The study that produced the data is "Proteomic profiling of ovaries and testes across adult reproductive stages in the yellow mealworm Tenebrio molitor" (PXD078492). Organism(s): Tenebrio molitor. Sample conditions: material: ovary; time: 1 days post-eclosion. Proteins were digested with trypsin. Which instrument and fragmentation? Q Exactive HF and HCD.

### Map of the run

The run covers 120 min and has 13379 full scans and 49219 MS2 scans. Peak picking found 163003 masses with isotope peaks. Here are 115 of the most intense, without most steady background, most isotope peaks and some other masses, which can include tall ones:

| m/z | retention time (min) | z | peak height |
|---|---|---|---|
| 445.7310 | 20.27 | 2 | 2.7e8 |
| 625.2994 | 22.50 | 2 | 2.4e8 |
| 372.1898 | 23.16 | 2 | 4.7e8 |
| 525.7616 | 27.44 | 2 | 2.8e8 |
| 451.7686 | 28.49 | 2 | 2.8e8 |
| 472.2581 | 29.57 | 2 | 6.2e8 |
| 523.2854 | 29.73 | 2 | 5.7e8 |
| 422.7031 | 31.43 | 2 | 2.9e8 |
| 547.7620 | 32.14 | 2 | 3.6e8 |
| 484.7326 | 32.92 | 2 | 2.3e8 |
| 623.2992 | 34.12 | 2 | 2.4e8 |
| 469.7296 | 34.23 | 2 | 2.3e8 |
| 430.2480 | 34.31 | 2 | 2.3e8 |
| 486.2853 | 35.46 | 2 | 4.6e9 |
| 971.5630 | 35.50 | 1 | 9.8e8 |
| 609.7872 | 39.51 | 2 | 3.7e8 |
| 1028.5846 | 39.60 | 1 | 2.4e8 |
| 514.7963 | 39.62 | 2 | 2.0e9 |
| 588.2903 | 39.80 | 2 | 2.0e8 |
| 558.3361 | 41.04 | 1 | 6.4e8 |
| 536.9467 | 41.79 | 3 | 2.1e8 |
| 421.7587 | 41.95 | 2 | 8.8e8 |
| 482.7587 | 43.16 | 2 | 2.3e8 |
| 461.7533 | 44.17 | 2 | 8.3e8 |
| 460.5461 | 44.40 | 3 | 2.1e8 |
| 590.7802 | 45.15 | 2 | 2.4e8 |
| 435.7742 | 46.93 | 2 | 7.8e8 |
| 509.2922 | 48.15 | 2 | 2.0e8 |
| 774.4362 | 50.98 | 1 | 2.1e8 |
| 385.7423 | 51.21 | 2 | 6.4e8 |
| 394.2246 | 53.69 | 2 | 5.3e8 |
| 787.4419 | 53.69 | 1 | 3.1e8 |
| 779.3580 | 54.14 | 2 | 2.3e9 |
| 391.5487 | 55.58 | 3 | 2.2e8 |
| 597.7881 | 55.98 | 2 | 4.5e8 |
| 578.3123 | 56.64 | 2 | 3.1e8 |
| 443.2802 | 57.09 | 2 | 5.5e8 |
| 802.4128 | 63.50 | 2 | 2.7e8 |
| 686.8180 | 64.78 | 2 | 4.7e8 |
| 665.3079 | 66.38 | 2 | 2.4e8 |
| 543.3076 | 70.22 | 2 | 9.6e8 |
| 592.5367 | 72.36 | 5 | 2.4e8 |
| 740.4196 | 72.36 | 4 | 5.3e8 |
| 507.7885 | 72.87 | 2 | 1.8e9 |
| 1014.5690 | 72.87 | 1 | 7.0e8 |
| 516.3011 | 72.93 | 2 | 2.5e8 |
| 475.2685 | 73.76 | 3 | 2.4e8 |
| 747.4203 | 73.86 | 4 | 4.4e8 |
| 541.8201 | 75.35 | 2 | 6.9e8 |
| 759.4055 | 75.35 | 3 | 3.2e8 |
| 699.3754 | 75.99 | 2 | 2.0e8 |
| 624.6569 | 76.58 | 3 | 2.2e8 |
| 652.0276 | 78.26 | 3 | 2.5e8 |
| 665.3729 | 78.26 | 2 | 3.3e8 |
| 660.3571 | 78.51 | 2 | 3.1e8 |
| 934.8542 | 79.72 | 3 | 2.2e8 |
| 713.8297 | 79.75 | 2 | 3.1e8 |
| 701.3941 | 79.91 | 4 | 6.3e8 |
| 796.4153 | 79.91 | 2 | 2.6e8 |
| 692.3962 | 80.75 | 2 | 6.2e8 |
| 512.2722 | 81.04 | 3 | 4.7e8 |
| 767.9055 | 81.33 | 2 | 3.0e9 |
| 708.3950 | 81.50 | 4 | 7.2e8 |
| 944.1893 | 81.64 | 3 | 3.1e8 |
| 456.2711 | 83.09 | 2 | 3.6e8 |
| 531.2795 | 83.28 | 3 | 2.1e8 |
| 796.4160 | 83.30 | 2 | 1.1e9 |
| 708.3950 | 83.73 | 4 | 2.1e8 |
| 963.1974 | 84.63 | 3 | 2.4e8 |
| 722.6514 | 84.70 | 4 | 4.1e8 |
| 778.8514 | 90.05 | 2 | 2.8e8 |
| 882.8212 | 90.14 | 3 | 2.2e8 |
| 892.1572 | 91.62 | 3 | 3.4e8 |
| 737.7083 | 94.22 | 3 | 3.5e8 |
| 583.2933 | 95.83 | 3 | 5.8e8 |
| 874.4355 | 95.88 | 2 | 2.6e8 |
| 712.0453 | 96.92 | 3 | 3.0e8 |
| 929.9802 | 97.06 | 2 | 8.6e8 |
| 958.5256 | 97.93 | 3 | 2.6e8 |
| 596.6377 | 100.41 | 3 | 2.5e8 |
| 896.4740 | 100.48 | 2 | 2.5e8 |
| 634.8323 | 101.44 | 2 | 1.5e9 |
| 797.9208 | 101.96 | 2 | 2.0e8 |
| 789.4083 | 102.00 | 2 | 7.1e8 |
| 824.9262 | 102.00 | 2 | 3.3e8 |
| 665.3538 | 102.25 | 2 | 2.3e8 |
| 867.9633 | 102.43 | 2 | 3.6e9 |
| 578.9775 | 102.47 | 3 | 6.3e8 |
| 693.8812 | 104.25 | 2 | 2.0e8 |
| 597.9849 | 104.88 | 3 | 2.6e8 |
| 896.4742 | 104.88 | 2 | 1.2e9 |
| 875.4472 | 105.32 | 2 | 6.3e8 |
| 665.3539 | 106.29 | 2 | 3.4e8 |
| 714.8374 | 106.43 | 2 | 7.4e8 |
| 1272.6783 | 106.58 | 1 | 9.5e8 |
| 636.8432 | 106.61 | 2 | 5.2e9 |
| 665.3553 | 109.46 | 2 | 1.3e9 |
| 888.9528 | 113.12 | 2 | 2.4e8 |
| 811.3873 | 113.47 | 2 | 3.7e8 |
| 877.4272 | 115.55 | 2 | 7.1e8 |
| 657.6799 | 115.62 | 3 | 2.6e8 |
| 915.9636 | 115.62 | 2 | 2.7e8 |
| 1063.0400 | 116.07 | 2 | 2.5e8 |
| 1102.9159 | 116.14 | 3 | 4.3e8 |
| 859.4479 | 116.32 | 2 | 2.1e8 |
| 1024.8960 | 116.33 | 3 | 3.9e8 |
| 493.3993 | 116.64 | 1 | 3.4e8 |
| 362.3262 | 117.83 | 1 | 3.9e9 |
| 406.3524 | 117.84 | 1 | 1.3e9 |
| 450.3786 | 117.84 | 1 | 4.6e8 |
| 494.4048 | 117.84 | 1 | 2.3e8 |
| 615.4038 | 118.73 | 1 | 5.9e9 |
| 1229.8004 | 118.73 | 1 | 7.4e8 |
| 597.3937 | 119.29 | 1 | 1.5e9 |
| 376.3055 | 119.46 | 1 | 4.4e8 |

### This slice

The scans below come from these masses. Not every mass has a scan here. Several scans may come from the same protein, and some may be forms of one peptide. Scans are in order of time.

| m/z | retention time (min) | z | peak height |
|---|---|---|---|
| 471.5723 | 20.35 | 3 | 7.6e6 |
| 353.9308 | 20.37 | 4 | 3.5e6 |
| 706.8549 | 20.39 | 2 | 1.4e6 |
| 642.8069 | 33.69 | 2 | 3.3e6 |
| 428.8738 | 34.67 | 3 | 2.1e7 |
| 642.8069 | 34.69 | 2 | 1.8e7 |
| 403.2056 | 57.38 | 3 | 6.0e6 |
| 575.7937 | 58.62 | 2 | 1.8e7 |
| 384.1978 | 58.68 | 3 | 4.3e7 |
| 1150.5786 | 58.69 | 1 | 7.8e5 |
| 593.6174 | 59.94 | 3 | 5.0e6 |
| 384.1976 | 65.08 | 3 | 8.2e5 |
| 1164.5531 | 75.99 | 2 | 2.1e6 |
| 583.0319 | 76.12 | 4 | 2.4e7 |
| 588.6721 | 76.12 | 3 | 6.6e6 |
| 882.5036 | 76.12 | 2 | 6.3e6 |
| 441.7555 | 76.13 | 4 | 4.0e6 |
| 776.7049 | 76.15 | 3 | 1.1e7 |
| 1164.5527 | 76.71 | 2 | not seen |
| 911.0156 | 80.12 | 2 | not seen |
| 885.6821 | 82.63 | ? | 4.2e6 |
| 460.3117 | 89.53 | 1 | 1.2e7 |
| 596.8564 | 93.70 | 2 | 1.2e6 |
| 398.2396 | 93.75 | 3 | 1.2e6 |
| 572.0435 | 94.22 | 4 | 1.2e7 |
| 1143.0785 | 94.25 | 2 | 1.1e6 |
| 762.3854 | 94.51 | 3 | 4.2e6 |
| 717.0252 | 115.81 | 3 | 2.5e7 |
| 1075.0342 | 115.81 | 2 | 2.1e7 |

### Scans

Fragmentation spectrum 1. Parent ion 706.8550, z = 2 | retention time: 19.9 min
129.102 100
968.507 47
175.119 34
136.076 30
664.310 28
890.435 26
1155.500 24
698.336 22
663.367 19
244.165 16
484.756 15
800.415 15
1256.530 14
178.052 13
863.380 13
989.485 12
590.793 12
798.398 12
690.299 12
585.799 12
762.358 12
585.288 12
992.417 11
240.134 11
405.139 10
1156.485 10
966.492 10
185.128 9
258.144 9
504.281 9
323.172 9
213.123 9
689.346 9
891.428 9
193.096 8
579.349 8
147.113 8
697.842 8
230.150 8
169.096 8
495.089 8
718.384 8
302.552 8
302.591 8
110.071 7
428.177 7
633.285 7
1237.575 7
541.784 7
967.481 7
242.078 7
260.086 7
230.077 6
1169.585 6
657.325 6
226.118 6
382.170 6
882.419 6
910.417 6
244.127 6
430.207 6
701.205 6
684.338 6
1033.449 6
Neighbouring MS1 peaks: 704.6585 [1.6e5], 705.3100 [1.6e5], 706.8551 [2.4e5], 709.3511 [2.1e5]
Assignments:
* 110.071 = imm. H
* 175.119 = y1
* 226.118 = b2-18
* 244.127 = b2
* 428.177 = b4-17
* 484.756 = y9(2+)
* 541.784 = y10(2+)
* 585.288 = y11(2+)
* 663.367 = y6
* 697.842 = prec-18(2+)
* 698.336 = prec-17(2+)
* 800.415 = y7
* 968.507 = y9
* 1169.585 = y11
What it could be:
#1 KDSNPAHNVAGFR: firm, 99%
Source protein: Vitellogenin domain-containing protein (GEV33_012923, A0A8J6H863)

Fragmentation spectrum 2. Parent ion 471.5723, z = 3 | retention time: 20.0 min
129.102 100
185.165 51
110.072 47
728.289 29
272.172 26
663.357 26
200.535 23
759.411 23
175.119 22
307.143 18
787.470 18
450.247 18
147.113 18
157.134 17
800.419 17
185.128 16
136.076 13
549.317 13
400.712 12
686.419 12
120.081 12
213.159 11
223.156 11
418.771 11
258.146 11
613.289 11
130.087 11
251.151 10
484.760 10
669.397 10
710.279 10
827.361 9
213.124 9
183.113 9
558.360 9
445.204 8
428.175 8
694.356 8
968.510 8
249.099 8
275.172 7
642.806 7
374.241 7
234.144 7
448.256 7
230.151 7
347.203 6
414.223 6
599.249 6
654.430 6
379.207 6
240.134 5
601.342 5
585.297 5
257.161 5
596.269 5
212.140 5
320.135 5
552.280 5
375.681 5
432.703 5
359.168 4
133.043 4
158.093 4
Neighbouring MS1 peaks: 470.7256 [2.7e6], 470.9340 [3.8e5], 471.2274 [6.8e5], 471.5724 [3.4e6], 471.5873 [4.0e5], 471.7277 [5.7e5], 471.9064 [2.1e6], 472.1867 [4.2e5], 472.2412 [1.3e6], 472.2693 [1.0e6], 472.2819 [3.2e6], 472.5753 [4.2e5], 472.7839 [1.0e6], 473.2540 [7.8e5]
The same neutral mass as scan 1, at another charge and at about the same time. The peaks in common include scan 1's y1, y6, y7, y9, y9(2+) and y11(2+).
Assignments:
* 110.072 = imm. H
* 120.081 = imm. F
* 158.093 = y1-17
* 175.119 = y1
* 375.681 = b7(2+)
* 379.207 = y3
* 400.712 = y7(2+)
* 428.175 = b4-17
* 432.703 = b8(2+)
* 445.204 = b4
* 450.247 = y4
* 484.760 = y9(2+)
* 549.317 = y5
* 585.297 = y11(2+)
* 596.269 = b6-17
* 613.289 = b6
* 642.806 = y12(2+)
* 663.357 = y6
* 800.419 = y7
* 968.510 = y9
What it could be:
#1 KDSNPAHNVAGFR: firm, 99%
Source protein: Vitellogenin domain-containing protein (GEV33_012923, A0A8J6H863)

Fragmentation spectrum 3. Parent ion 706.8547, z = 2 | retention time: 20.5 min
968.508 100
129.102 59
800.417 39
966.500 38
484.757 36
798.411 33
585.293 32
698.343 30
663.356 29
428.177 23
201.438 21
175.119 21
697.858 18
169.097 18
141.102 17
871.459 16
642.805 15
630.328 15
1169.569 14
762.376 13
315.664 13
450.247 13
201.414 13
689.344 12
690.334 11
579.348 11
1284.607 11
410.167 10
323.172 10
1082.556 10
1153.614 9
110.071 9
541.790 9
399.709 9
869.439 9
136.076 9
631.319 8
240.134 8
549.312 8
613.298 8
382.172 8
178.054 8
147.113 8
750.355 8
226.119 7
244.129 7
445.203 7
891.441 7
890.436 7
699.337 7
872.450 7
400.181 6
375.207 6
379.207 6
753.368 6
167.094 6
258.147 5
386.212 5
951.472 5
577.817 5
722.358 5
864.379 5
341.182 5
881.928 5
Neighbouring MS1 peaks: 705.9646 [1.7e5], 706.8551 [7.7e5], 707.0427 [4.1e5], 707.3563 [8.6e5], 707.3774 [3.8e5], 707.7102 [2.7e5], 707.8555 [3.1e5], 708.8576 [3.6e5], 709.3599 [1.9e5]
The same neutral mass as scan 2, at another charge. Recurring here: that scan's y4, y5, y6, y7, y9, y9(2+), y11(2+) and y12(2+).
Assignments:
* 110.071 = imm. H
* 141.102 = internal PA-28
* 169.097 = internal PA
* 175.119 = y1
* 226.119 = b2-18
* 244.129 = b2
* 379.207 = y3
* 428.177 = b4-17
* 445.203 = b4
* 450.247 = y4
* 484.757 = y9(2+)
* 549.312 = y5
* 585.293 = y11(2+)
* 613.298 = b6
* 642.805 = y12(2+)
* 663.356 = y6
* 697.858 = prec-18(2+)
* 698.343 = prec-17(2+)
* 722.358 = a7
* 750.355 = b7
* 800.417 = y7
* 871.459 = y8
* 951.472 = y9-17
* 968.508 = y9
* 1082.556 = y10
* 1169.569 = y11
* 1284.607 = y12
What it could be:
#1 KDSNPAHNVAGFR: firm, 99%
Source protein: Vitellogenin domain-containing protein (GEV33_012923, A0A8J6H863)

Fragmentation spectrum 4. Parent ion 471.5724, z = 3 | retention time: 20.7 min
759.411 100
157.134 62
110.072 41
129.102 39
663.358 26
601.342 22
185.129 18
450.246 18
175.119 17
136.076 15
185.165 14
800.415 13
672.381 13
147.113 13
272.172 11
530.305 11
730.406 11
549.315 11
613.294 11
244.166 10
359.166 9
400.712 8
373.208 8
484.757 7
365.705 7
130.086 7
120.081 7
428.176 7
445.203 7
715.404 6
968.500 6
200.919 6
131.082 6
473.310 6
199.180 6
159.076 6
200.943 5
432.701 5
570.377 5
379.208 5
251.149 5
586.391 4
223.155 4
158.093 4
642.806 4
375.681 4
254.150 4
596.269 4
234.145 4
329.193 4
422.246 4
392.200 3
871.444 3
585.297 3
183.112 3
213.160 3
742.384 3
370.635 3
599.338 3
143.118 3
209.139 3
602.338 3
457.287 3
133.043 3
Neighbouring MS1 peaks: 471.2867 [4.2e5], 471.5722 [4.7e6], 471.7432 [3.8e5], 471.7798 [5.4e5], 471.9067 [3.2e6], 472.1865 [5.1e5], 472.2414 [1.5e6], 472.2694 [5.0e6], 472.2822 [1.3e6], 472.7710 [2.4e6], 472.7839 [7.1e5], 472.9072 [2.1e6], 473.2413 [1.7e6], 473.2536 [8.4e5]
Same neutral mass as scan 1, in a different charge state. The peaks in common include scan 1's y1, y6, y7, y9, y9(2+) and y11(2+).
Assignments:
* 110.072 = imm. H
* 120.081 = imm. F
* 158.093 = y1-17
* 175.119 = y1
* 375.681 = b7(2+)
* 379.208 = y3
* 392.200 = y7-17(2+)
* 400.712 = y7(2+)
* 428.176 = b4-17
* 432.701 = b8(2+)
* 445.203 = b4
* 450.246 = y4
* 484.757 = y9(2+)
* 549.315 = y5
* 585.297 = y11(2+)
* 596.269 = b6-17
* 613.294 = b6
* 642.806 = y12(2+)
* 663.358 = y6
* 800.415 = y7
* 871.444 = y8
* 968.500 = y9
What it could be:
#1 KDSNPAHNVAGFR: firm, 99%
Source protein: Vitellogenin domain-containing protein (GEV33_012923, A0A8J6H863)

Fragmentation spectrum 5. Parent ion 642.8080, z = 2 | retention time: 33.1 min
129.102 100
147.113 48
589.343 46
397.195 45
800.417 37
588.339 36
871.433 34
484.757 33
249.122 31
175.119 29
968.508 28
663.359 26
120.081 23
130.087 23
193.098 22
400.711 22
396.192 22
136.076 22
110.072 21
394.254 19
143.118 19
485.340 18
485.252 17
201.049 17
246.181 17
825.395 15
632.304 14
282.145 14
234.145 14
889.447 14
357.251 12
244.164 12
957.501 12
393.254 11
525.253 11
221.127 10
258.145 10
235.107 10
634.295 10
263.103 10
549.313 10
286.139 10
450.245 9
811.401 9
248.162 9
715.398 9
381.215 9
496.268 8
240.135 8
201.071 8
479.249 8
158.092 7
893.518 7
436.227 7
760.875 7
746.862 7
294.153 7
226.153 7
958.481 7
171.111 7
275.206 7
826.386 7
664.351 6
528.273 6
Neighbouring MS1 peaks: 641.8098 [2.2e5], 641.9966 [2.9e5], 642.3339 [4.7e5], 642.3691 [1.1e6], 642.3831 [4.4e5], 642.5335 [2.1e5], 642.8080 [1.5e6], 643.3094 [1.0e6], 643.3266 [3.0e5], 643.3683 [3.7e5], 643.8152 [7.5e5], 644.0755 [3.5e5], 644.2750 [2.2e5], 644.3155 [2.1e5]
Against scan 3, the neutral mass is about 128.09 Da lighter. Shared peaks include that scan's y1, y4, y5, y6, y7, y9 and y9(2+).
Assignments:
* 110.072 = imm. H
* 120.081 = imm. F
* 158.092 = y1-17
* 175.119 = y1
* 400.711 = y7(2+)
* 436.227 = y8(2+)
* 450.245 = y4
* 484.757 = y9(2+)
* 549.313 = y5
* 634.295 = prec-17(2+)
* 663.359 = y6
* 800.417 = y7
* 968.508 = y9
What it could be:
#1 DSNPAHNVAGFR: firm, 99%
Source protein: Vitellogenin domain-containing protein (GEV33_012923, A0A8J6H863)

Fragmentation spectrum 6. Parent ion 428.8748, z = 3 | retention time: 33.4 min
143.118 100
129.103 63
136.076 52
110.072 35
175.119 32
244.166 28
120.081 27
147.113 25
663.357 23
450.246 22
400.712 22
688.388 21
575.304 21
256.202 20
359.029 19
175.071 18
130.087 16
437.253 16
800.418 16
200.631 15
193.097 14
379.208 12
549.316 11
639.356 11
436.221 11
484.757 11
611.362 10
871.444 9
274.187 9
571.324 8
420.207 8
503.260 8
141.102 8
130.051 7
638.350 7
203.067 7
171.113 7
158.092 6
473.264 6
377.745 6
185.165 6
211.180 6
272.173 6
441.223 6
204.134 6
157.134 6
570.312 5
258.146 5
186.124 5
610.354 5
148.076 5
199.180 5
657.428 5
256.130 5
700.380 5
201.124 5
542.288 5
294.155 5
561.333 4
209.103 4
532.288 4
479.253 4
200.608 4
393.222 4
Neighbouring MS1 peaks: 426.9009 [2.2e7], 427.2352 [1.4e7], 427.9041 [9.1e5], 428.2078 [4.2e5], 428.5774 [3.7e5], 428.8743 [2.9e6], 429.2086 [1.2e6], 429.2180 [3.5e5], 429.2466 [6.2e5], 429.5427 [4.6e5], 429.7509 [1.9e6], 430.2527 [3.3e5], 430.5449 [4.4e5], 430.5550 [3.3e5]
Same neutral mass as scan 5, at another charge and at about the same time. The peaks in common include scan 5's y1, y4, y5, y6, y7, y7(2+) and y9(2+).
Assignments:
* 110.072 = imm. H
* 120.081 = imm. F
* 158.092 = y1-17
* 175.071 = a2
* 175.119 = y1
* 203.067 = b2
* 379.208 = y3
* 400.712 = y7(2+)
* 450.246 = y4
* 484.757 = y9(2+)
* 532.288 = y5-17
* 549.316 = y5
* 663.357 = y6
* 800.418 = y7
What it could be:
#1 DSNPAHNVAGFR: firm, 99%
Source protein: Vitellogenin domain-containing protein (GEV33_012923, A0A8J6H863)

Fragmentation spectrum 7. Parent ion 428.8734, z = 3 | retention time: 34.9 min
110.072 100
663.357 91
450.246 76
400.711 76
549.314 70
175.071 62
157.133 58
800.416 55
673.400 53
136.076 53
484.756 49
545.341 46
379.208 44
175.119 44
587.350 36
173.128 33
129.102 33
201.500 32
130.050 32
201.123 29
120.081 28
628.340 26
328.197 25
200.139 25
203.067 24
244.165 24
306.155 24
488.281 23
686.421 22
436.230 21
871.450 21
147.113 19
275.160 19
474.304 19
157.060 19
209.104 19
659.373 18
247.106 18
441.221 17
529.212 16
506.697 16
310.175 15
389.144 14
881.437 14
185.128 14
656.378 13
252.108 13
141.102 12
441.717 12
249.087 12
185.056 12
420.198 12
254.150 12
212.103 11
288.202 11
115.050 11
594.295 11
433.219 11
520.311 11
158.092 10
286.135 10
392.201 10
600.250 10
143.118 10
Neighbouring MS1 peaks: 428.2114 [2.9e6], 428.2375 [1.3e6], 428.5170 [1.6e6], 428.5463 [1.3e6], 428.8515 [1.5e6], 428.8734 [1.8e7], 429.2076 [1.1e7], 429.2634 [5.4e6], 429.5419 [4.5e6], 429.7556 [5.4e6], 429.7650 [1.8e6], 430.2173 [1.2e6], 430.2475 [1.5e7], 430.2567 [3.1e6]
The same neutral mass as scan 5, at another charge, but 2 min later. Shared peaks include scan 5's y1, y4, y5, y6, y7, y7(2+), y8(2+) and y9(2+).
Assignments:
* 110.072 = imm. H
* 120.081 = imm. F
* 158.092 = y1-17
* 175.071 = a2
* 175.119 = y1
* 185.056 = b2-18
* 203.067 = b2
* 209.104 = internal AH
* 212.103 = internal NP
* 252.108 = internal HN
* 275.160 = y5(2+)
* 306.155 = internal PAH
* 379.208 = y3
* 392.201 = y7-17(2+)
* 400.711 = y7(2+)
* 420.198 = internal NPAH
* 433.219 = y4-17
* 436.230 = y8(2+)
* 450.246 = y4
* 484.756 = y9(2+)
* 549.314 = y5
* 663.357 = y6
* 800.416 = y7
* 871.450 = y8
What it could be:
#1 DSNPAHNVAGFR: firm, 99%
Source protein: Vitellogenin domain-containing protein (GEV33_012923, A0A8J6H863)

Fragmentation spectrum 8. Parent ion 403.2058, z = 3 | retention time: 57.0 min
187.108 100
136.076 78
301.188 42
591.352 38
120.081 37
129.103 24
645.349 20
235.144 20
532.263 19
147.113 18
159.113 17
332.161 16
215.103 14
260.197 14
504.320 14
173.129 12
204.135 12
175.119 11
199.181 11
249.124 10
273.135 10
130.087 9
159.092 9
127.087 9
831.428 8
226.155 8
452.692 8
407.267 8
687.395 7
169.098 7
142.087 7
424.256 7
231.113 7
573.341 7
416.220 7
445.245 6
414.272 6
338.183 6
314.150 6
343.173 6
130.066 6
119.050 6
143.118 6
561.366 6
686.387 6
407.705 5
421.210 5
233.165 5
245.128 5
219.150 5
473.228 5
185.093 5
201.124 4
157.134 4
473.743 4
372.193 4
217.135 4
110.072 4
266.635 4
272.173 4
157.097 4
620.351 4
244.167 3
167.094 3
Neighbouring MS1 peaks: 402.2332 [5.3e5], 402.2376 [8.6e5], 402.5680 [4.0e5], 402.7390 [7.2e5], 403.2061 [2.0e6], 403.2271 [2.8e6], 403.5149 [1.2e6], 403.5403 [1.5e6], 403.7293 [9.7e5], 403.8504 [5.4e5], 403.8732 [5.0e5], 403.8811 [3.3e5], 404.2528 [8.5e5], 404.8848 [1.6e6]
Assignments:
* 110.072 = imm. H
* 136.076 = imm. Y
* 159.092 = imm. W
* 175.119 = y1
* 235.144 = a2
* 245.128 = b2-18
* 266.635 = y3(2+)
* 338.183 = y2
* 407.705 = y5-17(2+)
* 416.220 = y5(2+)
* 532.263 = y3
* 645.349 = y4
* 831.428 = y5
What it could be:
#1 YVNWIH(+57.02)YR: fair, 75%
#2 other: speculative, 25%
Source protein: Vitellogenin domain-containing protein (GEV33_012923, A0A8J6H863), if the peptide is right

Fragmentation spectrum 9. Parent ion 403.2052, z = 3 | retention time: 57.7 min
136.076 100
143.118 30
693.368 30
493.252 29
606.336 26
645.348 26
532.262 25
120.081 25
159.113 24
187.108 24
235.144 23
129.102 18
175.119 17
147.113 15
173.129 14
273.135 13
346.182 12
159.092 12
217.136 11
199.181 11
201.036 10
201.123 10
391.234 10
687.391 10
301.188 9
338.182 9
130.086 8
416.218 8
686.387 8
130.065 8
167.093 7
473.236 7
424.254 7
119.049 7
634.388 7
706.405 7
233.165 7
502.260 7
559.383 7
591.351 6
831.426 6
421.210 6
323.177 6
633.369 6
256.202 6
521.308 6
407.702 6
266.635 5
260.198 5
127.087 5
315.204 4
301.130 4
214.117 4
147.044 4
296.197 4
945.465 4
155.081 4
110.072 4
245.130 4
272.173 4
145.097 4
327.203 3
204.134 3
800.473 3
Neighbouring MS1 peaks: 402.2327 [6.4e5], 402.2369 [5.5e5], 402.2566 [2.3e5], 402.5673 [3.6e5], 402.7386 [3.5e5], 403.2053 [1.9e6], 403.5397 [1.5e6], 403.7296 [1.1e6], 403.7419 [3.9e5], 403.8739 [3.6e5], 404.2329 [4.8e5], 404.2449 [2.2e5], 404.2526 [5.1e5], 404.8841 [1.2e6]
Assignments:
* 110.072 = imm. H
* 136.076 = imm. Y
* 159.092 = imm. W
* 175.119 = y1
* 235.144 = a2
* 245.130 = b2-18
* 266.635 = y3(2+)
* 323.177 = y4(2+)
* 338.182 = y2
* 407.702 = y5-17(2+)
* 416.218 = y5(2+)
* 473.236 = y6(2+)
* 532.262 = y3
* 645.348 = y4
* 831.426 = y5
* 945.465 = y6
What it could be:
#1 YVNWIH(+57.02)YR: good, 90%
Source protein: Vitellogenin domain-containing protein (GEV33_012923, A0A8J6H863)

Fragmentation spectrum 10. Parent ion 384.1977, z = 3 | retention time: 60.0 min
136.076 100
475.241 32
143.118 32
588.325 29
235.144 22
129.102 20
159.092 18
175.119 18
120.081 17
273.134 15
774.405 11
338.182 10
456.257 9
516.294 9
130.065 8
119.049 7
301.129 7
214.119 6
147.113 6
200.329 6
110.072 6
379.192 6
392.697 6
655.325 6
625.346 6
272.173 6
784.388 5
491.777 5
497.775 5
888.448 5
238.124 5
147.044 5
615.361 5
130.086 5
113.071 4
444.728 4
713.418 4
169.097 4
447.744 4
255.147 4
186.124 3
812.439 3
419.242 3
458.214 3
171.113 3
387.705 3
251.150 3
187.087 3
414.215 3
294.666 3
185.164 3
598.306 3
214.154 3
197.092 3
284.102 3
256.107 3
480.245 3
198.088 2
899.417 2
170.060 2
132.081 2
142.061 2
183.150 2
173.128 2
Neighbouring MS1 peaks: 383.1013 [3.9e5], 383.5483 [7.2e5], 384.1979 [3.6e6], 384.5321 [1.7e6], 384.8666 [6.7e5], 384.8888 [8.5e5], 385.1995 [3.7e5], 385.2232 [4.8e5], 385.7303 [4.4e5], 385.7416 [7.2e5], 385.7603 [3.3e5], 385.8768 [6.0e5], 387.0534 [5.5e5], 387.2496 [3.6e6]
Against scan 9, the neutral mass is about 57.02 Da lighter. The peaks in common include scan 9's y1 and y2. Moved by the same mass, divided by the ion's charge: that scan's y3 to 475.241, y3(2+) to 238.124, y4 to 588.325, y4(2+) to 294.666, y5 to 774.405.
Assignments:
* 110.072 = imm. H
* 136.076 = imm. Y
* 159.092 = imm. W
* 175.119 = y1
* 186.124 = internal VN-28
* 214.119 = internal VN
* 235.144 = a2
* 238.124 = y3(2+)
* 251.150 = internal IH
* 273.134 = internal NW-28
* 294.666 = y4(2+)
* 301.129 = internal NW
* 338.182 = y2
* 379.192 = y5-17(2+)
* 387.705 = y5(2+)
* 414.215 = internal NWI
* 444.728 = y6(2+)
* 458.214 = y3-17
* 475.241 = y3
* 588.325 = y4
* 774.405 = y5
* 888.448 = y6
What it could be:
#1 YVNWIHYR: firm, 99%
Source protein: Vitellogenin domain-containing protein (GEV33_012923, A0A8J6H863)

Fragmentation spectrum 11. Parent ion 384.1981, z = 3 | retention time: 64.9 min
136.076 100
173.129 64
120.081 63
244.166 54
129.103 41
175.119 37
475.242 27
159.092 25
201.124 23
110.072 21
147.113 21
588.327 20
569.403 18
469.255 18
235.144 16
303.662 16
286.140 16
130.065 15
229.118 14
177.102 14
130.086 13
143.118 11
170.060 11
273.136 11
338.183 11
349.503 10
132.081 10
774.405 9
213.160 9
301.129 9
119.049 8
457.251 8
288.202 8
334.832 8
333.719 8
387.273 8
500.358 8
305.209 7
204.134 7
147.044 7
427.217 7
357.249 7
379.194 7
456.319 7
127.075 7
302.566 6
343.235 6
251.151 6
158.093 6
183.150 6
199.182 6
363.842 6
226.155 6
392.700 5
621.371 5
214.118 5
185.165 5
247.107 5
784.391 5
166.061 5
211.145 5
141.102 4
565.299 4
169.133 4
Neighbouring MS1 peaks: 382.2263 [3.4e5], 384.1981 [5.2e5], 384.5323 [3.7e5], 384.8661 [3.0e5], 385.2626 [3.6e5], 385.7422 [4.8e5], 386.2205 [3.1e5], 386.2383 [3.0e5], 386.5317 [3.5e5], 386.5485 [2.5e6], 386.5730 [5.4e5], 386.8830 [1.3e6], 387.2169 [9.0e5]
Same precursor as scan 10, but 5 min later. Shared peaks include scan 10's y1, y2, y3, y4 and y5.
Assignments:
* 110.072 = imm. H
* 136.076 = imm. Y
* 158.093 = y1-17
* 159.092 = imm. W
* 175.119 = y1
* 235.144 = a2
* 338.183 = y2
* 379.194 = y5-17(2+)
* 475.242 = y3
* 588.327 = y4
* 774.405 = y5
What it could be:
#1 YVNWIHYR: firm, 99%
Source protein: Vitellogenin domain-containing protein (GEV33_012923, A0A8J6H863)

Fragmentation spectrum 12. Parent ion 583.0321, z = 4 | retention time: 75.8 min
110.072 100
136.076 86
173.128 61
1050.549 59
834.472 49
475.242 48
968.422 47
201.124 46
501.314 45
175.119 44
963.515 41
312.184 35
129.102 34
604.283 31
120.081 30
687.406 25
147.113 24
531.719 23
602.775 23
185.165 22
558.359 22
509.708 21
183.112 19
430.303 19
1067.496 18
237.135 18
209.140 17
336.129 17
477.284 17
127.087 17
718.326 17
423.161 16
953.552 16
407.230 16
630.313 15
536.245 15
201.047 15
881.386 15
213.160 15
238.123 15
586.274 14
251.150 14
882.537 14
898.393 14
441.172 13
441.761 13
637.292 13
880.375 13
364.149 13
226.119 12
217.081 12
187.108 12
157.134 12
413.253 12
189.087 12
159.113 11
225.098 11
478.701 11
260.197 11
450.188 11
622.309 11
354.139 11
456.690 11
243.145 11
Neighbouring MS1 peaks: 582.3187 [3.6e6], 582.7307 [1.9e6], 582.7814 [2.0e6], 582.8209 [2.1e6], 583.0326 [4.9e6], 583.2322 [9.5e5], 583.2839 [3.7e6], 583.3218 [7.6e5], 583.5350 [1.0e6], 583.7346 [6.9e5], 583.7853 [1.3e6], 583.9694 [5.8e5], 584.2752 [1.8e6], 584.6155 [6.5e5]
Assignments:
* 110.072 = imm. H
* 136.076 = imm. Y
* 159.113 = internal VS-28
* 173.128 = internal SL-28
* 175.119 = y1
* 183.112 = internal SL-18
* 187.108 = internal VS
* 189.087 = a2
* 201.124 = internal SL
* 209.140 = internal HV-28
* 217.081 = b2
* 225.098 = internal SH
* 237.135 = internal HV
* 238.123 = y3(2+)
* 251.150 = internal LH
* 312.184 = y2
* 336.129 = b3-18
* 354.139 = b3
* 423.161 = b4-18
* 441.172 = b4
* 475.242 = y3
* 536.245 = b5-18
* 586.274 = y4-18
* 602.775 = y9(2+)
* 604.283 = y4
* 622.309 = b11-18(2+)
* 637.292 = b6-18
* 718.326 = y5
* 880.375 = b8-18
* 881.386 = y6
* 898.393 = b8
* 968.422 = y7
* 1067.496 = y8
What it could be:
#1 ESHSLTQDLLHVSYNEYHR selected as M+1: firm, 99%
Source protein: Vitellogenin domain-containing protein (GEV33_012923, A0A8J6H863)

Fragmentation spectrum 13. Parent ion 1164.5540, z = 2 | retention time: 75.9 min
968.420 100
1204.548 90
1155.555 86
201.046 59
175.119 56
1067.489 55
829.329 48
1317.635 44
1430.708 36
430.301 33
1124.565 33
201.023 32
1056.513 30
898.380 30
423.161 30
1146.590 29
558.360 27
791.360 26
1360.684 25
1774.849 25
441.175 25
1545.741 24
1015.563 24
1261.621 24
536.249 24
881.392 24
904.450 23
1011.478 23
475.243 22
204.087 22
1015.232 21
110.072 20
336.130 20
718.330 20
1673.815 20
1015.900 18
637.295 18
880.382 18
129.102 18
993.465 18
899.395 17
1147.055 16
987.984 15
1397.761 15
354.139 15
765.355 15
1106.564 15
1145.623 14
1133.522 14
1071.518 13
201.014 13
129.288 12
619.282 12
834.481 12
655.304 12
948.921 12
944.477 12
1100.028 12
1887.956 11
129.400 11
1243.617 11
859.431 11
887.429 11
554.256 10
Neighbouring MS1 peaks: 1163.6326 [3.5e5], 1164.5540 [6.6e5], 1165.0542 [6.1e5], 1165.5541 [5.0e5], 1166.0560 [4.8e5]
Assignments:
* 110.072 = imm. H
* 175.119 = y1
* 336.130 = b3-18
* 354.139 = b3
* 423.161 = b4-18
* 441.175 = b4
* 475.243 = y3
* 536.249 = b5-18
* 554.256 = b5
* 637.295 = b6-18
* 655.304 = b6
* 718.330 = y5
* 765.355 = b7-18
* 880.382 = b8-18
* 881.392 = y6
* 898.380 = b8
* 944.477 = y15(2+)
* 968.420 = y7
* 987.984 = y16(2+)
* 993.465 = b9-18
* 1011.478 = b9
* 1056.513 = y17(2+)
* 1067.489 = y8
* 1100.028 = y18(2+)
* 1106.564 = b10-18
* 1124.565 = b10
* 1155.555 = prec-18(2+)
* 1204.548 = y9
* 1243.617 = b11-18
* 1261.621 = b11
* 1317.635 = y10
* 1360.684 = b12
* 1430.708 = y11
* 1545.741 = y12
* 1673.815 = y13
* 1774.849 = y14
* 1887.956 = y15
What it could be:
#1 ESHSLTQDLLHVSYNEYHR: firm, 99%
Source protein: Vitellogenin domain-containing protein (GEV33_012923, A0A8J6H863)

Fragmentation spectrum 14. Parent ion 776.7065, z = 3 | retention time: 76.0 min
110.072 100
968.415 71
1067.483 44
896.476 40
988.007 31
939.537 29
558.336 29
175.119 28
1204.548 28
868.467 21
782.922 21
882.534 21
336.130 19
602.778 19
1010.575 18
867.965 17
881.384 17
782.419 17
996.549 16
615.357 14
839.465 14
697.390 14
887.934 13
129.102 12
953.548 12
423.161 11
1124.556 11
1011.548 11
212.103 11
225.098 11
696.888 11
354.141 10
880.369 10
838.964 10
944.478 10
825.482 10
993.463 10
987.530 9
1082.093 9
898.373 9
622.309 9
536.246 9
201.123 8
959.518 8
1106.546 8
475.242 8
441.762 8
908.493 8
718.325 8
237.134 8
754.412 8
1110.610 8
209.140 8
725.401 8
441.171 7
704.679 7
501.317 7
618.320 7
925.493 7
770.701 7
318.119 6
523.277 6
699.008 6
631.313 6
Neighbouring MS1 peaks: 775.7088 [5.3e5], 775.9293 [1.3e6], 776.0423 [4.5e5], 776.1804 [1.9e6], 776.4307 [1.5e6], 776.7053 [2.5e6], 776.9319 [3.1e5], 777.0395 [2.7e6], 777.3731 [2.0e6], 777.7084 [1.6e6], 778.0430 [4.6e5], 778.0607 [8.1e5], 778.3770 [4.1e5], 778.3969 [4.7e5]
The same neutral mass as scan 13, at another charge and at about the same time. Recurring here: that scan's y1, y3, y5, y6, y7, y8, y9 and y15(2+).
Assignments:
* 110.072 = imm. H
* 175.119 = y1
* 201.123 = internal SL
* 209.140 = internal HV-28
* 225.098 = internal SH
* 237.134 = internal HV
* 336.130 = b3-18
* 354.141 = b3
* 423.161 = b4-18
* 441.171 = b4
* 475.242 = y3
* 536.246 = b5-18
* 602.778 = y9(2+)
* 622.309 = b11-18(2+)
* 631.313 = b11(2+)
* 704.679 = y17(3+)
* 718.325 = y5
* 770.701 = prec-18(3+)
* 880.369 = b8-18
* 881.384 = y6
* 887.934 = y14(2+)
* 944.478 = y15(2+)
* 968.415 = y7
* 993.463 = b9-18
* 1067.483 = y8
* 1106.546 = b10-18
* 1124.556 = b10
* 1204.548 = y9
What it could be:
#1 ESHSLTQDLLHVSYNEYHR: firm, 99%
Source protein: Vitellogenin domain-containing protein (GEV33_012923, A0A8J6H863)

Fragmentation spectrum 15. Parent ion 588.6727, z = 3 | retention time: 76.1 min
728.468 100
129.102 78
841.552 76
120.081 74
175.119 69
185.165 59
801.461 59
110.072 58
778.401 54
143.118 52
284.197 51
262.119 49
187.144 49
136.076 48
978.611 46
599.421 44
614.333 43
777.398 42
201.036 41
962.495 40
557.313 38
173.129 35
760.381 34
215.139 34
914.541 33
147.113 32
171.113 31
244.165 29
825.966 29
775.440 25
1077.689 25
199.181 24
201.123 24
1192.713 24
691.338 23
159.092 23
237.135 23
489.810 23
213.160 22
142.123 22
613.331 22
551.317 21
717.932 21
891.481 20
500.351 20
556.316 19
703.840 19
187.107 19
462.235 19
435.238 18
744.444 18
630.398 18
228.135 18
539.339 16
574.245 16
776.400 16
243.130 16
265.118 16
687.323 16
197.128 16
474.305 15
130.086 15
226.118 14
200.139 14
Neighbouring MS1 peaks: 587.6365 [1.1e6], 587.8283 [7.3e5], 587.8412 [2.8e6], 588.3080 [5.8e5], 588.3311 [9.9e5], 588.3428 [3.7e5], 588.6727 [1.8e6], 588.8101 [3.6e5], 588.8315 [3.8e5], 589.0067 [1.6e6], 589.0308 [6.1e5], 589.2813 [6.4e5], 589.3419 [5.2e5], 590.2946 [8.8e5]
Assignments:
* 110.072 = imm. H
* 175.119 = y1
* 187.144 = a2
* 197.128 = b2-18
* 215.139 = b2
* 462.235 = b8(2+)
* 489.810 = y8(2+)
* 500.351 = y4
* 539.339 = y9(2+)
* 599.421 = y5
* 687.323 = b6
* 717.932 = y12(2+)
* 728.468 = y6
* 775.440 = y13(2+)
* 825.966 = y14(2+)
* 841.552 = y7
* 978.611 = y8
* 1077.689 = y9
* 1192.713 = y10
What it could be:
#1 ITDNKDVHIEVVLLR: firm, 99%
Source protein: Vitellogenin domain-containing protein (GEV33_012923, A0A8J6H863)

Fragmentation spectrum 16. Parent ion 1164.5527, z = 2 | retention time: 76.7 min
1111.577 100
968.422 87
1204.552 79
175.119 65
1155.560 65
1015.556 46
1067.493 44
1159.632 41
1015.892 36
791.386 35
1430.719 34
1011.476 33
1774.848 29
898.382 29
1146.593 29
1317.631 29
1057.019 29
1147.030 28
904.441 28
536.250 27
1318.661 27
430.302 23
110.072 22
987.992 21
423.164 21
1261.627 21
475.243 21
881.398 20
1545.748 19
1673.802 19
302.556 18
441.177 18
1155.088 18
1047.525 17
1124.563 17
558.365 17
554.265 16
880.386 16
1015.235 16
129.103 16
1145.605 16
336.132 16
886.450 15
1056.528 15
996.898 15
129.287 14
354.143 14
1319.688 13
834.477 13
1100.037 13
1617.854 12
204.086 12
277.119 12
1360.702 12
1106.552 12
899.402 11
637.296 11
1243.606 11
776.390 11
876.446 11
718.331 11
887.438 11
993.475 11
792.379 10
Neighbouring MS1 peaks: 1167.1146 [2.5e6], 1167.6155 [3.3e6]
Same precursor as scan 13. Shared peaks include that scan's y10, y11, y12, y13, y14, y16(2+), y17(2+) and y18(2+).
Assignments:
* 110.072 = imm. H
* 175.119 = y1
* 336.132 = b3-18
* 354.143 = b3
* 423.164 = b4-18
* 441.177 = b4
* 475.243 = y3
* 536.250 = b5-18
* 554.265 = b5
* 637.296 = b6-18
* 718.331 = y5
* 880.386 = b8-18
* 881.398 = y6
* 898.382 = b8
* 968.422 = y7
* 987.992 = y16(2+)
* 993.475 = b9-18
* 1011.476 = b9
* 1047.525 = y17-18(2+)
* 1056.528 = y17(2+)
* 1067.493 = y8
* 1100.037 = y18(2+)
* 1106.552 = b10-18
* 1124.563 = b10
* 1155.560 = prec-18(2+)
* 1204.552 = y9
* 1243.606 = b11-18
* 1261.627 = b11
* 1317.631 = y10
* 1360.702 = b12
* 1430.719 = y11
* 1545.748 = y12
* 1673.802 = y13
* 1774.848 = y14
What it could be:
#1 ESHSLTQDLLHVSYNEYHR: firm, 99%
Source protein: Vitellogenin domain-containing protein (GEV33_012923, A0A8J6H863)

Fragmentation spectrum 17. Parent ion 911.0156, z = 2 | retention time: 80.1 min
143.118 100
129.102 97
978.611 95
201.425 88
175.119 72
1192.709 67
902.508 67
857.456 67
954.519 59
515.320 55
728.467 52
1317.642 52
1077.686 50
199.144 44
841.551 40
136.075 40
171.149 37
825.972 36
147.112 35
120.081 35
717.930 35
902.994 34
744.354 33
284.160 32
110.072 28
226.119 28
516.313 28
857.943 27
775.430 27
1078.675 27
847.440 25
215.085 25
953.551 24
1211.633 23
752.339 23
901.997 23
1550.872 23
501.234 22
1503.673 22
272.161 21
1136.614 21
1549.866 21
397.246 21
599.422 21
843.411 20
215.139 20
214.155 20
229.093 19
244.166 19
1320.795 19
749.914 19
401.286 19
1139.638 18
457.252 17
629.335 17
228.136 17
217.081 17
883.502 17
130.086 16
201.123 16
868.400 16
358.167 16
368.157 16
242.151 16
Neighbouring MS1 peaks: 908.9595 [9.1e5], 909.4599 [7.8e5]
Compared with scan 15, the neutral mass is about 57.02 Da heavier. The peaks in common include scan 15's y6, y7, y8, y9, y10, y12(2+), y13(2+) and y14(2+). Shifted by that mass: scan 15's b2 to 272.161, b6 to 744.354.
Assignments:
* 110.072 = imm. H
* 143.118 = a1
* 171.149 = internal VV-28
* 175.119 = y1
* 199.144 = internal VV
* 217.081 = internal TD
* 244.166 = a2
* 272.161 = b2
* 401.286 = y3
* 501.234 = b4
* 599.422 = y5
* 629.335 = b5
* 717.930 = y12(2+)
* 728.467 = y6
* 744.354 = b6
* 775.430 = y13(2+)
* 825.972 = y14(2+)
* 841.551 = y7
* 843.411 = b7
* 901.997 = prec-18(2+)
* 902.508 = prec-17(2+)
* 978.611 = y8
* 1077.686 = y9
* 1192.709 = y10
* 1320.795 = y11
* 1549.866 = y13
* 1550.872 = y13 13C
What it could be:
#1 (+57.02)-ITDNKDVHIEVVLLR: fair, 80%
#2 other: speculative, 20%
Source protein: Vitellogenin domain-containing protein (GEV33_012923, A0A8J6H863), if the peptide is right

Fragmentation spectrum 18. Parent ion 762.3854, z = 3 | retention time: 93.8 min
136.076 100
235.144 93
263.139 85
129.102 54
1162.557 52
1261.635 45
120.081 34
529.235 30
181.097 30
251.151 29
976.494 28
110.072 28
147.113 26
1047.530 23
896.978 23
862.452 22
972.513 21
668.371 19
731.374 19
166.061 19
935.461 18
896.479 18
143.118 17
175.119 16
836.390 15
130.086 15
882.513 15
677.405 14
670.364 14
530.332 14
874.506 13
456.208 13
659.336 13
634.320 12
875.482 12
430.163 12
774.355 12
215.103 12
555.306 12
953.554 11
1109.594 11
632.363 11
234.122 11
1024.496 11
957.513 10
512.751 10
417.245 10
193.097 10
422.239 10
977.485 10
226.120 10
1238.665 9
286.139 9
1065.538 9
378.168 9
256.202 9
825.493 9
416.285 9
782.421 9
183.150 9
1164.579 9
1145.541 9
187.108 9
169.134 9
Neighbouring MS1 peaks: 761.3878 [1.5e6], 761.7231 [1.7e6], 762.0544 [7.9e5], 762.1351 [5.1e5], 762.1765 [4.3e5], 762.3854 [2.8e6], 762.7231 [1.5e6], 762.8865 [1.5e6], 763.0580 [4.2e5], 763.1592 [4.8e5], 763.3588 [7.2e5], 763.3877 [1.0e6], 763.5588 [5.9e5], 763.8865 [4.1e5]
Assignments:
* 110.072 = imm. H
* 120.081 = imm. F
* 129.102 = y1-18
* 130.086 = y1-17
* 147.113 = y1
* 251.151 = b2
* 422.239 = y3
* 512.751 = b9(2+)
* 1024.496 = b9
* 1047.530 = y9-18
* 1065.538 = y9
What it could be:
#1 IHGVDHHIDPVNMAVEVFQK: good, 90%
Source protein: Vitellogenin domain-containing protein (GEV33_012923, A0A8J6H863)

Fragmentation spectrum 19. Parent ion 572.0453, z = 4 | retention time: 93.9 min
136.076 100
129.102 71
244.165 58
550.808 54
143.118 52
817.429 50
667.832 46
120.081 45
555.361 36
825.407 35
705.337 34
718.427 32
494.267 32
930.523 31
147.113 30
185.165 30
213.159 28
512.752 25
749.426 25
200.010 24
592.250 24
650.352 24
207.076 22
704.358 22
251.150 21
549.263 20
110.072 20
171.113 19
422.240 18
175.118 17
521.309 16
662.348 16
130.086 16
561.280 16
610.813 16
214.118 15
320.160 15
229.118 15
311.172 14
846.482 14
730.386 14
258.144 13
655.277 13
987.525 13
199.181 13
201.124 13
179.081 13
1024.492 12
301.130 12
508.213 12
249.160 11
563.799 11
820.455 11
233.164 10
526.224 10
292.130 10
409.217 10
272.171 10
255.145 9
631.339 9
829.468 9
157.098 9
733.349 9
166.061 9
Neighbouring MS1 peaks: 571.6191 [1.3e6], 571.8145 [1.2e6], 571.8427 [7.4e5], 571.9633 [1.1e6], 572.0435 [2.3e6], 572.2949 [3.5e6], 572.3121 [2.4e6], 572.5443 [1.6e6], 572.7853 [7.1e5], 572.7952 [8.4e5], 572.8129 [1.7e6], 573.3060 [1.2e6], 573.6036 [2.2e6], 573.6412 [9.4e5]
Same neutral mass as scan 18, in a different charge state and at about the same time. The peaks in common include that scan's b2, b9, b9(2+), y1 and y3.
Assignments:
* 110.072 = imm. H
* 120.081 = imm. F
* 129.102 = y1-18
* 130.086 = y1-17
* 147.113 = y1
* 251.150 = b2
* 258.144 = y2-17
* 311.172 = internal PVN
* 422.240 = y3
* 512.752 = b9(2+)
* 521.309 = y4
* 561.280 = b10(2+)
* 610.813 = b11(2+)
* 631.339 = y11(2+)
* 650.352 = y5
* 667.832 = b12(2+)
* 733.349 = b13(2+)
* 749.426 = y6
* 820.455 = y7
* 1024.492 = b9
What it could be:
#1 IHGVDHHIDPVNMAVEVFQK: firm, 99%
Source protein: Vitellogenin domain-containing protein (GEV33_012923, A0A8J6H863)

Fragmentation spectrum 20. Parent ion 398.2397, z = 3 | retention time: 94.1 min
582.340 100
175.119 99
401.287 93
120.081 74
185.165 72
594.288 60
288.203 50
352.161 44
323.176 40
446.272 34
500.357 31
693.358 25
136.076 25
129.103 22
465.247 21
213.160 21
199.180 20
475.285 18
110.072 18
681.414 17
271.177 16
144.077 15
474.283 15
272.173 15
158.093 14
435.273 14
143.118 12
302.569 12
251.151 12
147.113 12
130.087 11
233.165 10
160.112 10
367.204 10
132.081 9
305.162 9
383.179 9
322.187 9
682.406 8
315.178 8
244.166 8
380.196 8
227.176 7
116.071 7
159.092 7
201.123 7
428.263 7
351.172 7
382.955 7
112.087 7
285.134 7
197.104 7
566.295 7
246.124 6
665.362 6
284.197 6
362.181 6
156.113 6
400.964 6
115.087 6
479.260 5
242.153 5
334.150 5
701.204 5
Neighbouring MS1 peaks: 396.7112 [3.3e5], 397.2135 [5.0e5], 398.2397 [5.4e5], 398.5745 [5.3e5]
Assignments:
* 110.072 = imm. H
* 112.087 = imm. R-17
* 158.093 = y1-17
* 175.119 = y1
* 271.177 = y2-17
* 288.203 = y2
* 334.150 = b3-18
* 352.161 = b3
* 362.181 = internal HIE-18
* 380.196 = internal HIE
* 401.287 = y3
* 465.247 = b4
* 479.260 = internal VHIE
* 500.357 = y4
* 566.295 = a5
* 594.288 = b5
* 665.362 = a6
* 693.358 = b6
What it could be:
#1 DVHIEVVLLR: firm, 99%
Source protein: Vitellogenin domain-containing protein (GEV33_012923, A0A8J6H863)

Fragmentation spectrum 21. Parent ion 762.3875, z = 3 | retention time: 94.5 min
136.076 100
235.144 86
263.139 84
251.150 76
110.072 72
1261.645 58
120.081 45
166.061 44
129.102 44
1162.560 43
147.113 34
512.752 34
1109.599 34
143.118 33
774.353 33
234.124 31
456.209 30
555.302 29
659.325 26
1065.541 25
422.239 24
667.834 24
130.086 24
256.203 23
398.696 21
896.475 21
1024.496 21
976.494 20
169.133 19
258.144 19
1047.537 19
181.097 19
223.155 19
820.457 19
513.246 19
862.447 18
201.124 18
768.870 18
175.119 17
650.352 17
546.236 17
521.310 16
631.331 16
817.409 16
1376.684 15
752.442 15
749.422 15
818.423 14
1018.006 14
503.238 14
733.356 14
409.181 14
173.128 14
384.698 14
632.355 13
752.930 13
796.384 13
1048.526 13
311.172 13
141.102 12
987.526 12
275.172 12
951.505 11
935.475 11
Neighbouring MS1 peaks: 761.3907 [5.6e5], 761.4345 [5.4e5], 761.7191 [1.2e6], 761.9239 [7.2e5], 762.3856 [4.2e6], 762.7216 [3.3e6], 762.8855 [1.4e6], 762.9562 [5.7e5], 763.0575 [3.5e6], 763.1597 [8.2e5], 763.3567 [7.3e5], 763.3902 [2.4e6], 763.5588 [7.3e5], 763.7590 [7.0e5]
Same precursor as scan 18. The peaks in common include scan 18's b2, b9, b9(2+), y1, y3 and y9.
Assignments:
* 110.072 = imm. H
* 120.081 = imm. F
* 129.102 = y1-18
* 130.086 = y1-17
* 147.113 = y1
* 223.155 = a2
* 251.150 = b2
* 258.144 = y2-17
* 275.172 = y2
* 311.172 = internal PVN
* 398.696 = b7(2+)
* 409.181 = internal HGVD
* 422.239 = y3
* 503.238 = internal DHHI
* 512.752 = b9(2+)
* 513.246 = internal PVNMA
* 521.310 = y4
* 631.331 = y11(2+)
* 650.352 = y5
* 659.325 = b6
* 667.834 = b12(2+)
* 733.356 = b13(2+)
* 749.422 = y6
* 768.870 = b14(2+)
* 796.384 = b7
* 820.457 = y7
* 951.505 = y8
* 1018.006 = y18(2+)
* 1024.496 = b9
* 1047.537 = y9-18
* 1065.541 = y9
* 1376.684 = y12
What it could be:
#1 IHGVDHHIDPVNMAVEVFQK: firm, 99%
Source protein: Vitellogenin domain-containing protein (GEV33_012923, A0A8J6H863)

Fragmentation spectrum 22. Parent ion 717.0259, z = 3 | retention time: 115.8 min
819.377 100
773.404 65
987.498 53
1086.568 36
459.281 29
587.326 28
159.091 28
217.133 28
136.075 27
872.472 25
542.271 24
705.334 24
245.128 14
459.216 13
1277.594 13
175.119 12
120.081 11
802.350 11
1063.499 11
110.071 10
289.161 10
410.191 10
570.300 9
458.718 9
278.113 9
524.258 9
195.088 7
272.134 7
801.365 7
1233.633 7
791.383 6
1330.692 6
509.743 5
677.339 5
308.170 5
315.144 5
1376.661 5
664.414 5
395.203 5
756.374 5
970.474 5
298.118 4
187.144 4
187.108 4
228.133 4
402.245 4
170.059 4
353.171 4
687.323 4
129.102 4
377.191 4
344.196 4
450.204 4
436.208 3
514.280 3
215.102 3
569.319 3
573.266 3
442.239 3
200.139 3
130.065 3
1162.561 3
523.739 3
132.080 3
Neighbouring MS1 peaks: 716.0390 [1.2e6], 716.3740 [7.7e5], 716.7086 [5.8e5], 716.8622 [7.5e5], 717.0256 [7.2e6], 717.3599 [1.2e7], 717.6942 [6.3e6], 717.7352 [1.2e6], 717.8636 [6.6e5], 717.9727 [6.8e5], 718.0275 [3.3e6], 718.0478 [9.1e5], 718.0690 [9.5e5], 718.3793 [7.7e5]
Assignments:
* 110.071 = imm. H
* 120.081 = imm. F
* 136.075 = imm. Y
* 159.091 = imm. W
* 175.119 = y1
* 187.108 = internal VD-28
* 195.088 = b2
* 200.139 = internal IN-28
* 215.102 = internal VD
* 217.133 = internal PF-28
* 228.133 = internal IN
* 245.128 = internal PF
* 272.134 = y2-17
* 278.113 = internal YN
* 289.161 = y2
* 308.170 = b3
* 315.144 = internal WQ
* 344.196 = internal PFV
* 353.171 = b6(2+)
* 377.191 = b4-18
* 395.203 = b4
* 402.245 = y3
* 410.191 = b7(2+)
* 442.239 = y4-17
* 450.204 = b8-17(2+)
* 458.718 = b8(2+)
* 514.280 = a5
* 523.739 = b9-17(2+)
* 524.258 = b5-18
* 542.271 = b5
* 570.300 = y5-17
* 587.326 = y5
* 677.339 = a6
* 687.323 = b6-18
* 705.334 = b6
* 756.374 = y6-17
* 773.404 = y6
* 791.383 = a7
* 801.365 = b7-18
* 802.350 = b7-17
* 819.377 = b7
* 872.472 = y7
* 970.474 = y8-17
* 987.498 = y8
* 1063.499 = b9
* 1086.568 = y9
* 1162.561 = b10
* 1233.633 = y10
* 1277.594 = b11
* 1330.692 = y11
* 1376.661 = b12
What it could be:
#1 HGLSFYNPFVDVWQGINR: firm, 99%
Source protein: Vitellogenin domain-containing protein (GEV33_012923, A0A8J6H863)

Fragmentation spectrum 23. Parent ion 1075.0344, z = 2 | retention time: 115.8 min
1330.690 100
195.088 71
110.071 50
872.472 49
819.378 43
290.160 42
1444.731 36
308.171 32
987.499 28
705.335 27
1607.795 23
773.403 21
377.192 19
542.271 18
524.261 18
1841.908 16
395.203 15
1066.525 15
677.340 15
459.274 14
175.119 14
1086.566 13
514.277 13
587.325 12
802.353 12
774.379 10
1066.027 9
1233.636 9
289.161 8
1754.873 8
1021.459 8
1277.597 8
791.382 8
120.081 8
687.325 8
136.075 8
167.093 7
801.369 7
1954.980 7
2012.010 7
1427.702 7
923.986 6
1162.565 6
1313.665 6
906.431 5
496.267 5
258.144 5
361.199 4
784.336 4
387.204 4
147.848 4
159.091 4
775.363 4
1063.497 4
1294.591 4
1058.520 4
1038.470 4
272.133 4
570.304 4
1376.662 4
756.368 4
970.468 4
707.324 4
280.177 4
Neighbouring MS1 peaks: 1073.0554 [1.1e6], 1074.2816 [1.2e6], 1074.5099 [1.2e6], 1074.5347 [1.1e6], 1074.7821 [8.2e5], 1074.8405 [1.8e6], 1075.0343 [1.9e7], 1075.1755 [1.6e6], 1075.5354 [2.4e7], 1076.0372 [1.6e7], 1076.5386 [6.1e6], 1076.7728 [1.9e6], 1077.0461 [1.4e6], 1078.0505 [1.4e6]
The same neutral mass as scan 22, in a different charge state and at about the same time. Recurring here: scan 22's y2, y5, y6, y7, y8, y9, y10 and y11.
Assignments:
* 110.071 = imm. H
* 120.081 = imm. F
* 136.075 = imm. Y
* 159.091 = imm. W
* 167.093 = a2
* 175.119 = y1
* 195.088 = b2
* 258.144 = internal GLS
* 272.133 = y2-17
* 280.177 = a3
* 289.161 = y2
* 290.160 = b3-18
* 308.171 = b3
* 377.192 = b4-18
* 395.203 = b4
* 514.277 = a5
* 524.261 = b5-18
* 542.271 = b5
* 570.304 = y5-17
* 587.325 = y5
* 677.340 = a6
* 687.325 = b6-18
* 705.335 = b6
* 773.403 = y6
* 791.382 = a7
* 801.369 = b7-18
* 802.353 = b7-17
* 819.378 = b7
* 872.472 = y7
* 970.468 = y8-17
* 987.499 = y8
* 1063.497 = b9
* 1066.027 = prec-18(2+)
* 1066.525 = prec-17(2+)
* 1086.566 = y9
* 1162.565 = b10
* 1233.636 = y10
* 1277.597 = b11
* 1313.665 = y11-17
* 1330.690 = y11
* 1376.662 = b12
* 1427.702 = y12-17
* 1444.731 = y12
* 1607.795 = y13
* 1754.873 = y14
* 1841.908 = y15
* 1954.980 = y16
* 2012.010 = y17
What it could be:
#1 HGLSFYNPFVDVWQGINR: firm, 99%
Source protein: Vitellogenin domain-containing protein (GEV33_012923, A0A8J6H863)

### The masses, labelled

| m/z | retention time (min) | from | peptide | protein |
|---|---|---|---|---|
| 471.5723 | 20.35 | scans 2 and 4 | KDSNPAHNVAGFR | Vitellogenin domain-containing protein (A0A8J6H863) |
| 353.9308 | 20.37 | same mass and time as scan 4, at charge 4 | KDSNPAHNVAGFR | Vitellogenin domain-containing protein (A0A8J6H863) |
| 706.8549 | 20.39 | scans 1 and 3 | KDSNPAHNVAGFR | Vitellogenin domain-containing protein (A0A8J6H863) |
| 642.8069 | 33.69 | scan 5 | DSNPAHNVAGFR | Vitellogenin domain-containing protein (A0A8J6H863) |
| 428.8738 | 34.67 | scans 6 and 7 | DSNPAHNVAGFR | Vitellogenin domain-containing protein (A0A8J6H863) |
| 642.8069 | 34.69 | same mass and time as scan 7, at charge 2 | DSNPAHNVAGFR | Vitellogenin domain-containing protein (A0A8J6H863) |
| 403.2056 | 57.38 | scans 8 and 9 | YVNWIH(+57.02)YR | Vitellogenin domain-containing protein (A0A8J6H863) |
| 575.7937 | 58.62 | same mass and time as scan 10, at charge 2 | YVNWIHYR | Vitellogenin domain-containing protein (A0A8J6H863) |
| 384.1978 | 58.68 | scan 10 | YVNWIHYR | Vitellogenin domain-containing protein (A0A8J6H863) |
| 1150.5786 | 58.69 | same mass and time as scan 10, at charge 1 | YVNWIHYR | Vitellogenin domain-containing protein (A0A8J6H863) |
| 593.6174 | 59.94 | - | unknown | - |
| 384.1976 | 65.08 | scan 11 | YVNWIHYR | Vitellogenin domain-containing protein (A0A8J6H863) |
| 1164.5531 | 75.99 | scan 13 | ESHSLTQDLLHVSYNEYHR | Vitellogenin domain-containing protein (A0A8J6H863) |
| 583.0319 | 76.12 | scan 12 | ESHSLTQDLLHVSYNEYHR selected as M+1 | Vitellogenin domain-containing protein (A0A8J6H863) |
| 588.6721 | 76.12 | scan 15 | ITDNKDVHIEVVLLR | Vitellogenin domain-containing protein (A0A8J6H863) |
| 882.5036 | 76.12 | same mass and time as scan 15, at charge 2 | ITDNKDVHIEVVLLR | Vitellogenin domain-containing protein (A0A8J6H863) |
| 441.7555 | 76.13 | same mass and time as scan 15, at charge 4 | ITDNKDVHIEVVLLR | Vitellogenin domain-containing protein (A0A8J6H863) |
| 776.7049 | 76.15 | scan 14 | ESHSLTQDLLHVSYNEYHR | Vitellogenin domain-containing protein (A0A8J6H863) |
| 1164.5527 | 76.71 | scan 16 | ESHSLTQDLLHVSYNEYHR | Vitellogenin domain-containing protein (A0A8J6H863) |
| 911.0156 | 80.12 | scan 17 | (+57.02)-ITDNKDVHIEVVLLR (uncertain) | Vitellogenin domain-containing protein (A0A8J6H863), if the peptide is right |
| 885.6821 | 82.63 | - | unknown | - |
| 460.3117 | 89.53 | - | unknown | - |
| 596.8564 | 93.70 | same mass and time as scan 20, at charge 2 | DVHIEVVLLR | Vitellogenin domain-containing protein (A0A8J6H863) |
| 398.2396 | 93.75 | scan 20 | DVHIEVVLLR | Vitellogenin domain-containing protein (A0A8J6H863) |
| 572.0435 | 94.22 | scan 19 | IHGVDHHIDPVNMAVEVFQK | Vitellogenin domain-containing protein (A0A8J6H863) |
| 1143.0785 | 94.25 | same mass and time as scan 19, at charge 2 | IHGVDHHIDPVNMAVEVFQK | Vitellogenin domain-containing protein (A0A8J6H863) |
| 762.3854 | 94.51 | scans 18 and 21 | IHGVDHHIDPVNMAVEVFQK | Vitellogenin domain-containing protein (A0A8J6H863) |
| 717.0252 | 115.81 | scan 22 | HGLSFYNPFVDVWQGINR | Vitellogenin domain-containing protein (A0A8J6H863) |
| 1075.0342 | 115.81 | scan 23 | HGLSFYNPFVDVWQGINR | Vitellogenin domain-containing protein (A0A8J6H863) |

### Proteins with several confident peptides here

- Scans 1, 2, 3, 4, 5, 6, 7, 9, 10, 11, 12, 13, 14, 15, 16, 18, 19, 20, 21, 22 and 23: 8 peptides of Vitellogenin domain-containing protein (GEV33_012923, A0A8J6H863). These scans cover residues 2126-2145, 2150-2164, 2192-2210, 2254-2279 and 2308-2320 of its 4800 residues. Scans 8 and 17 may belong here too.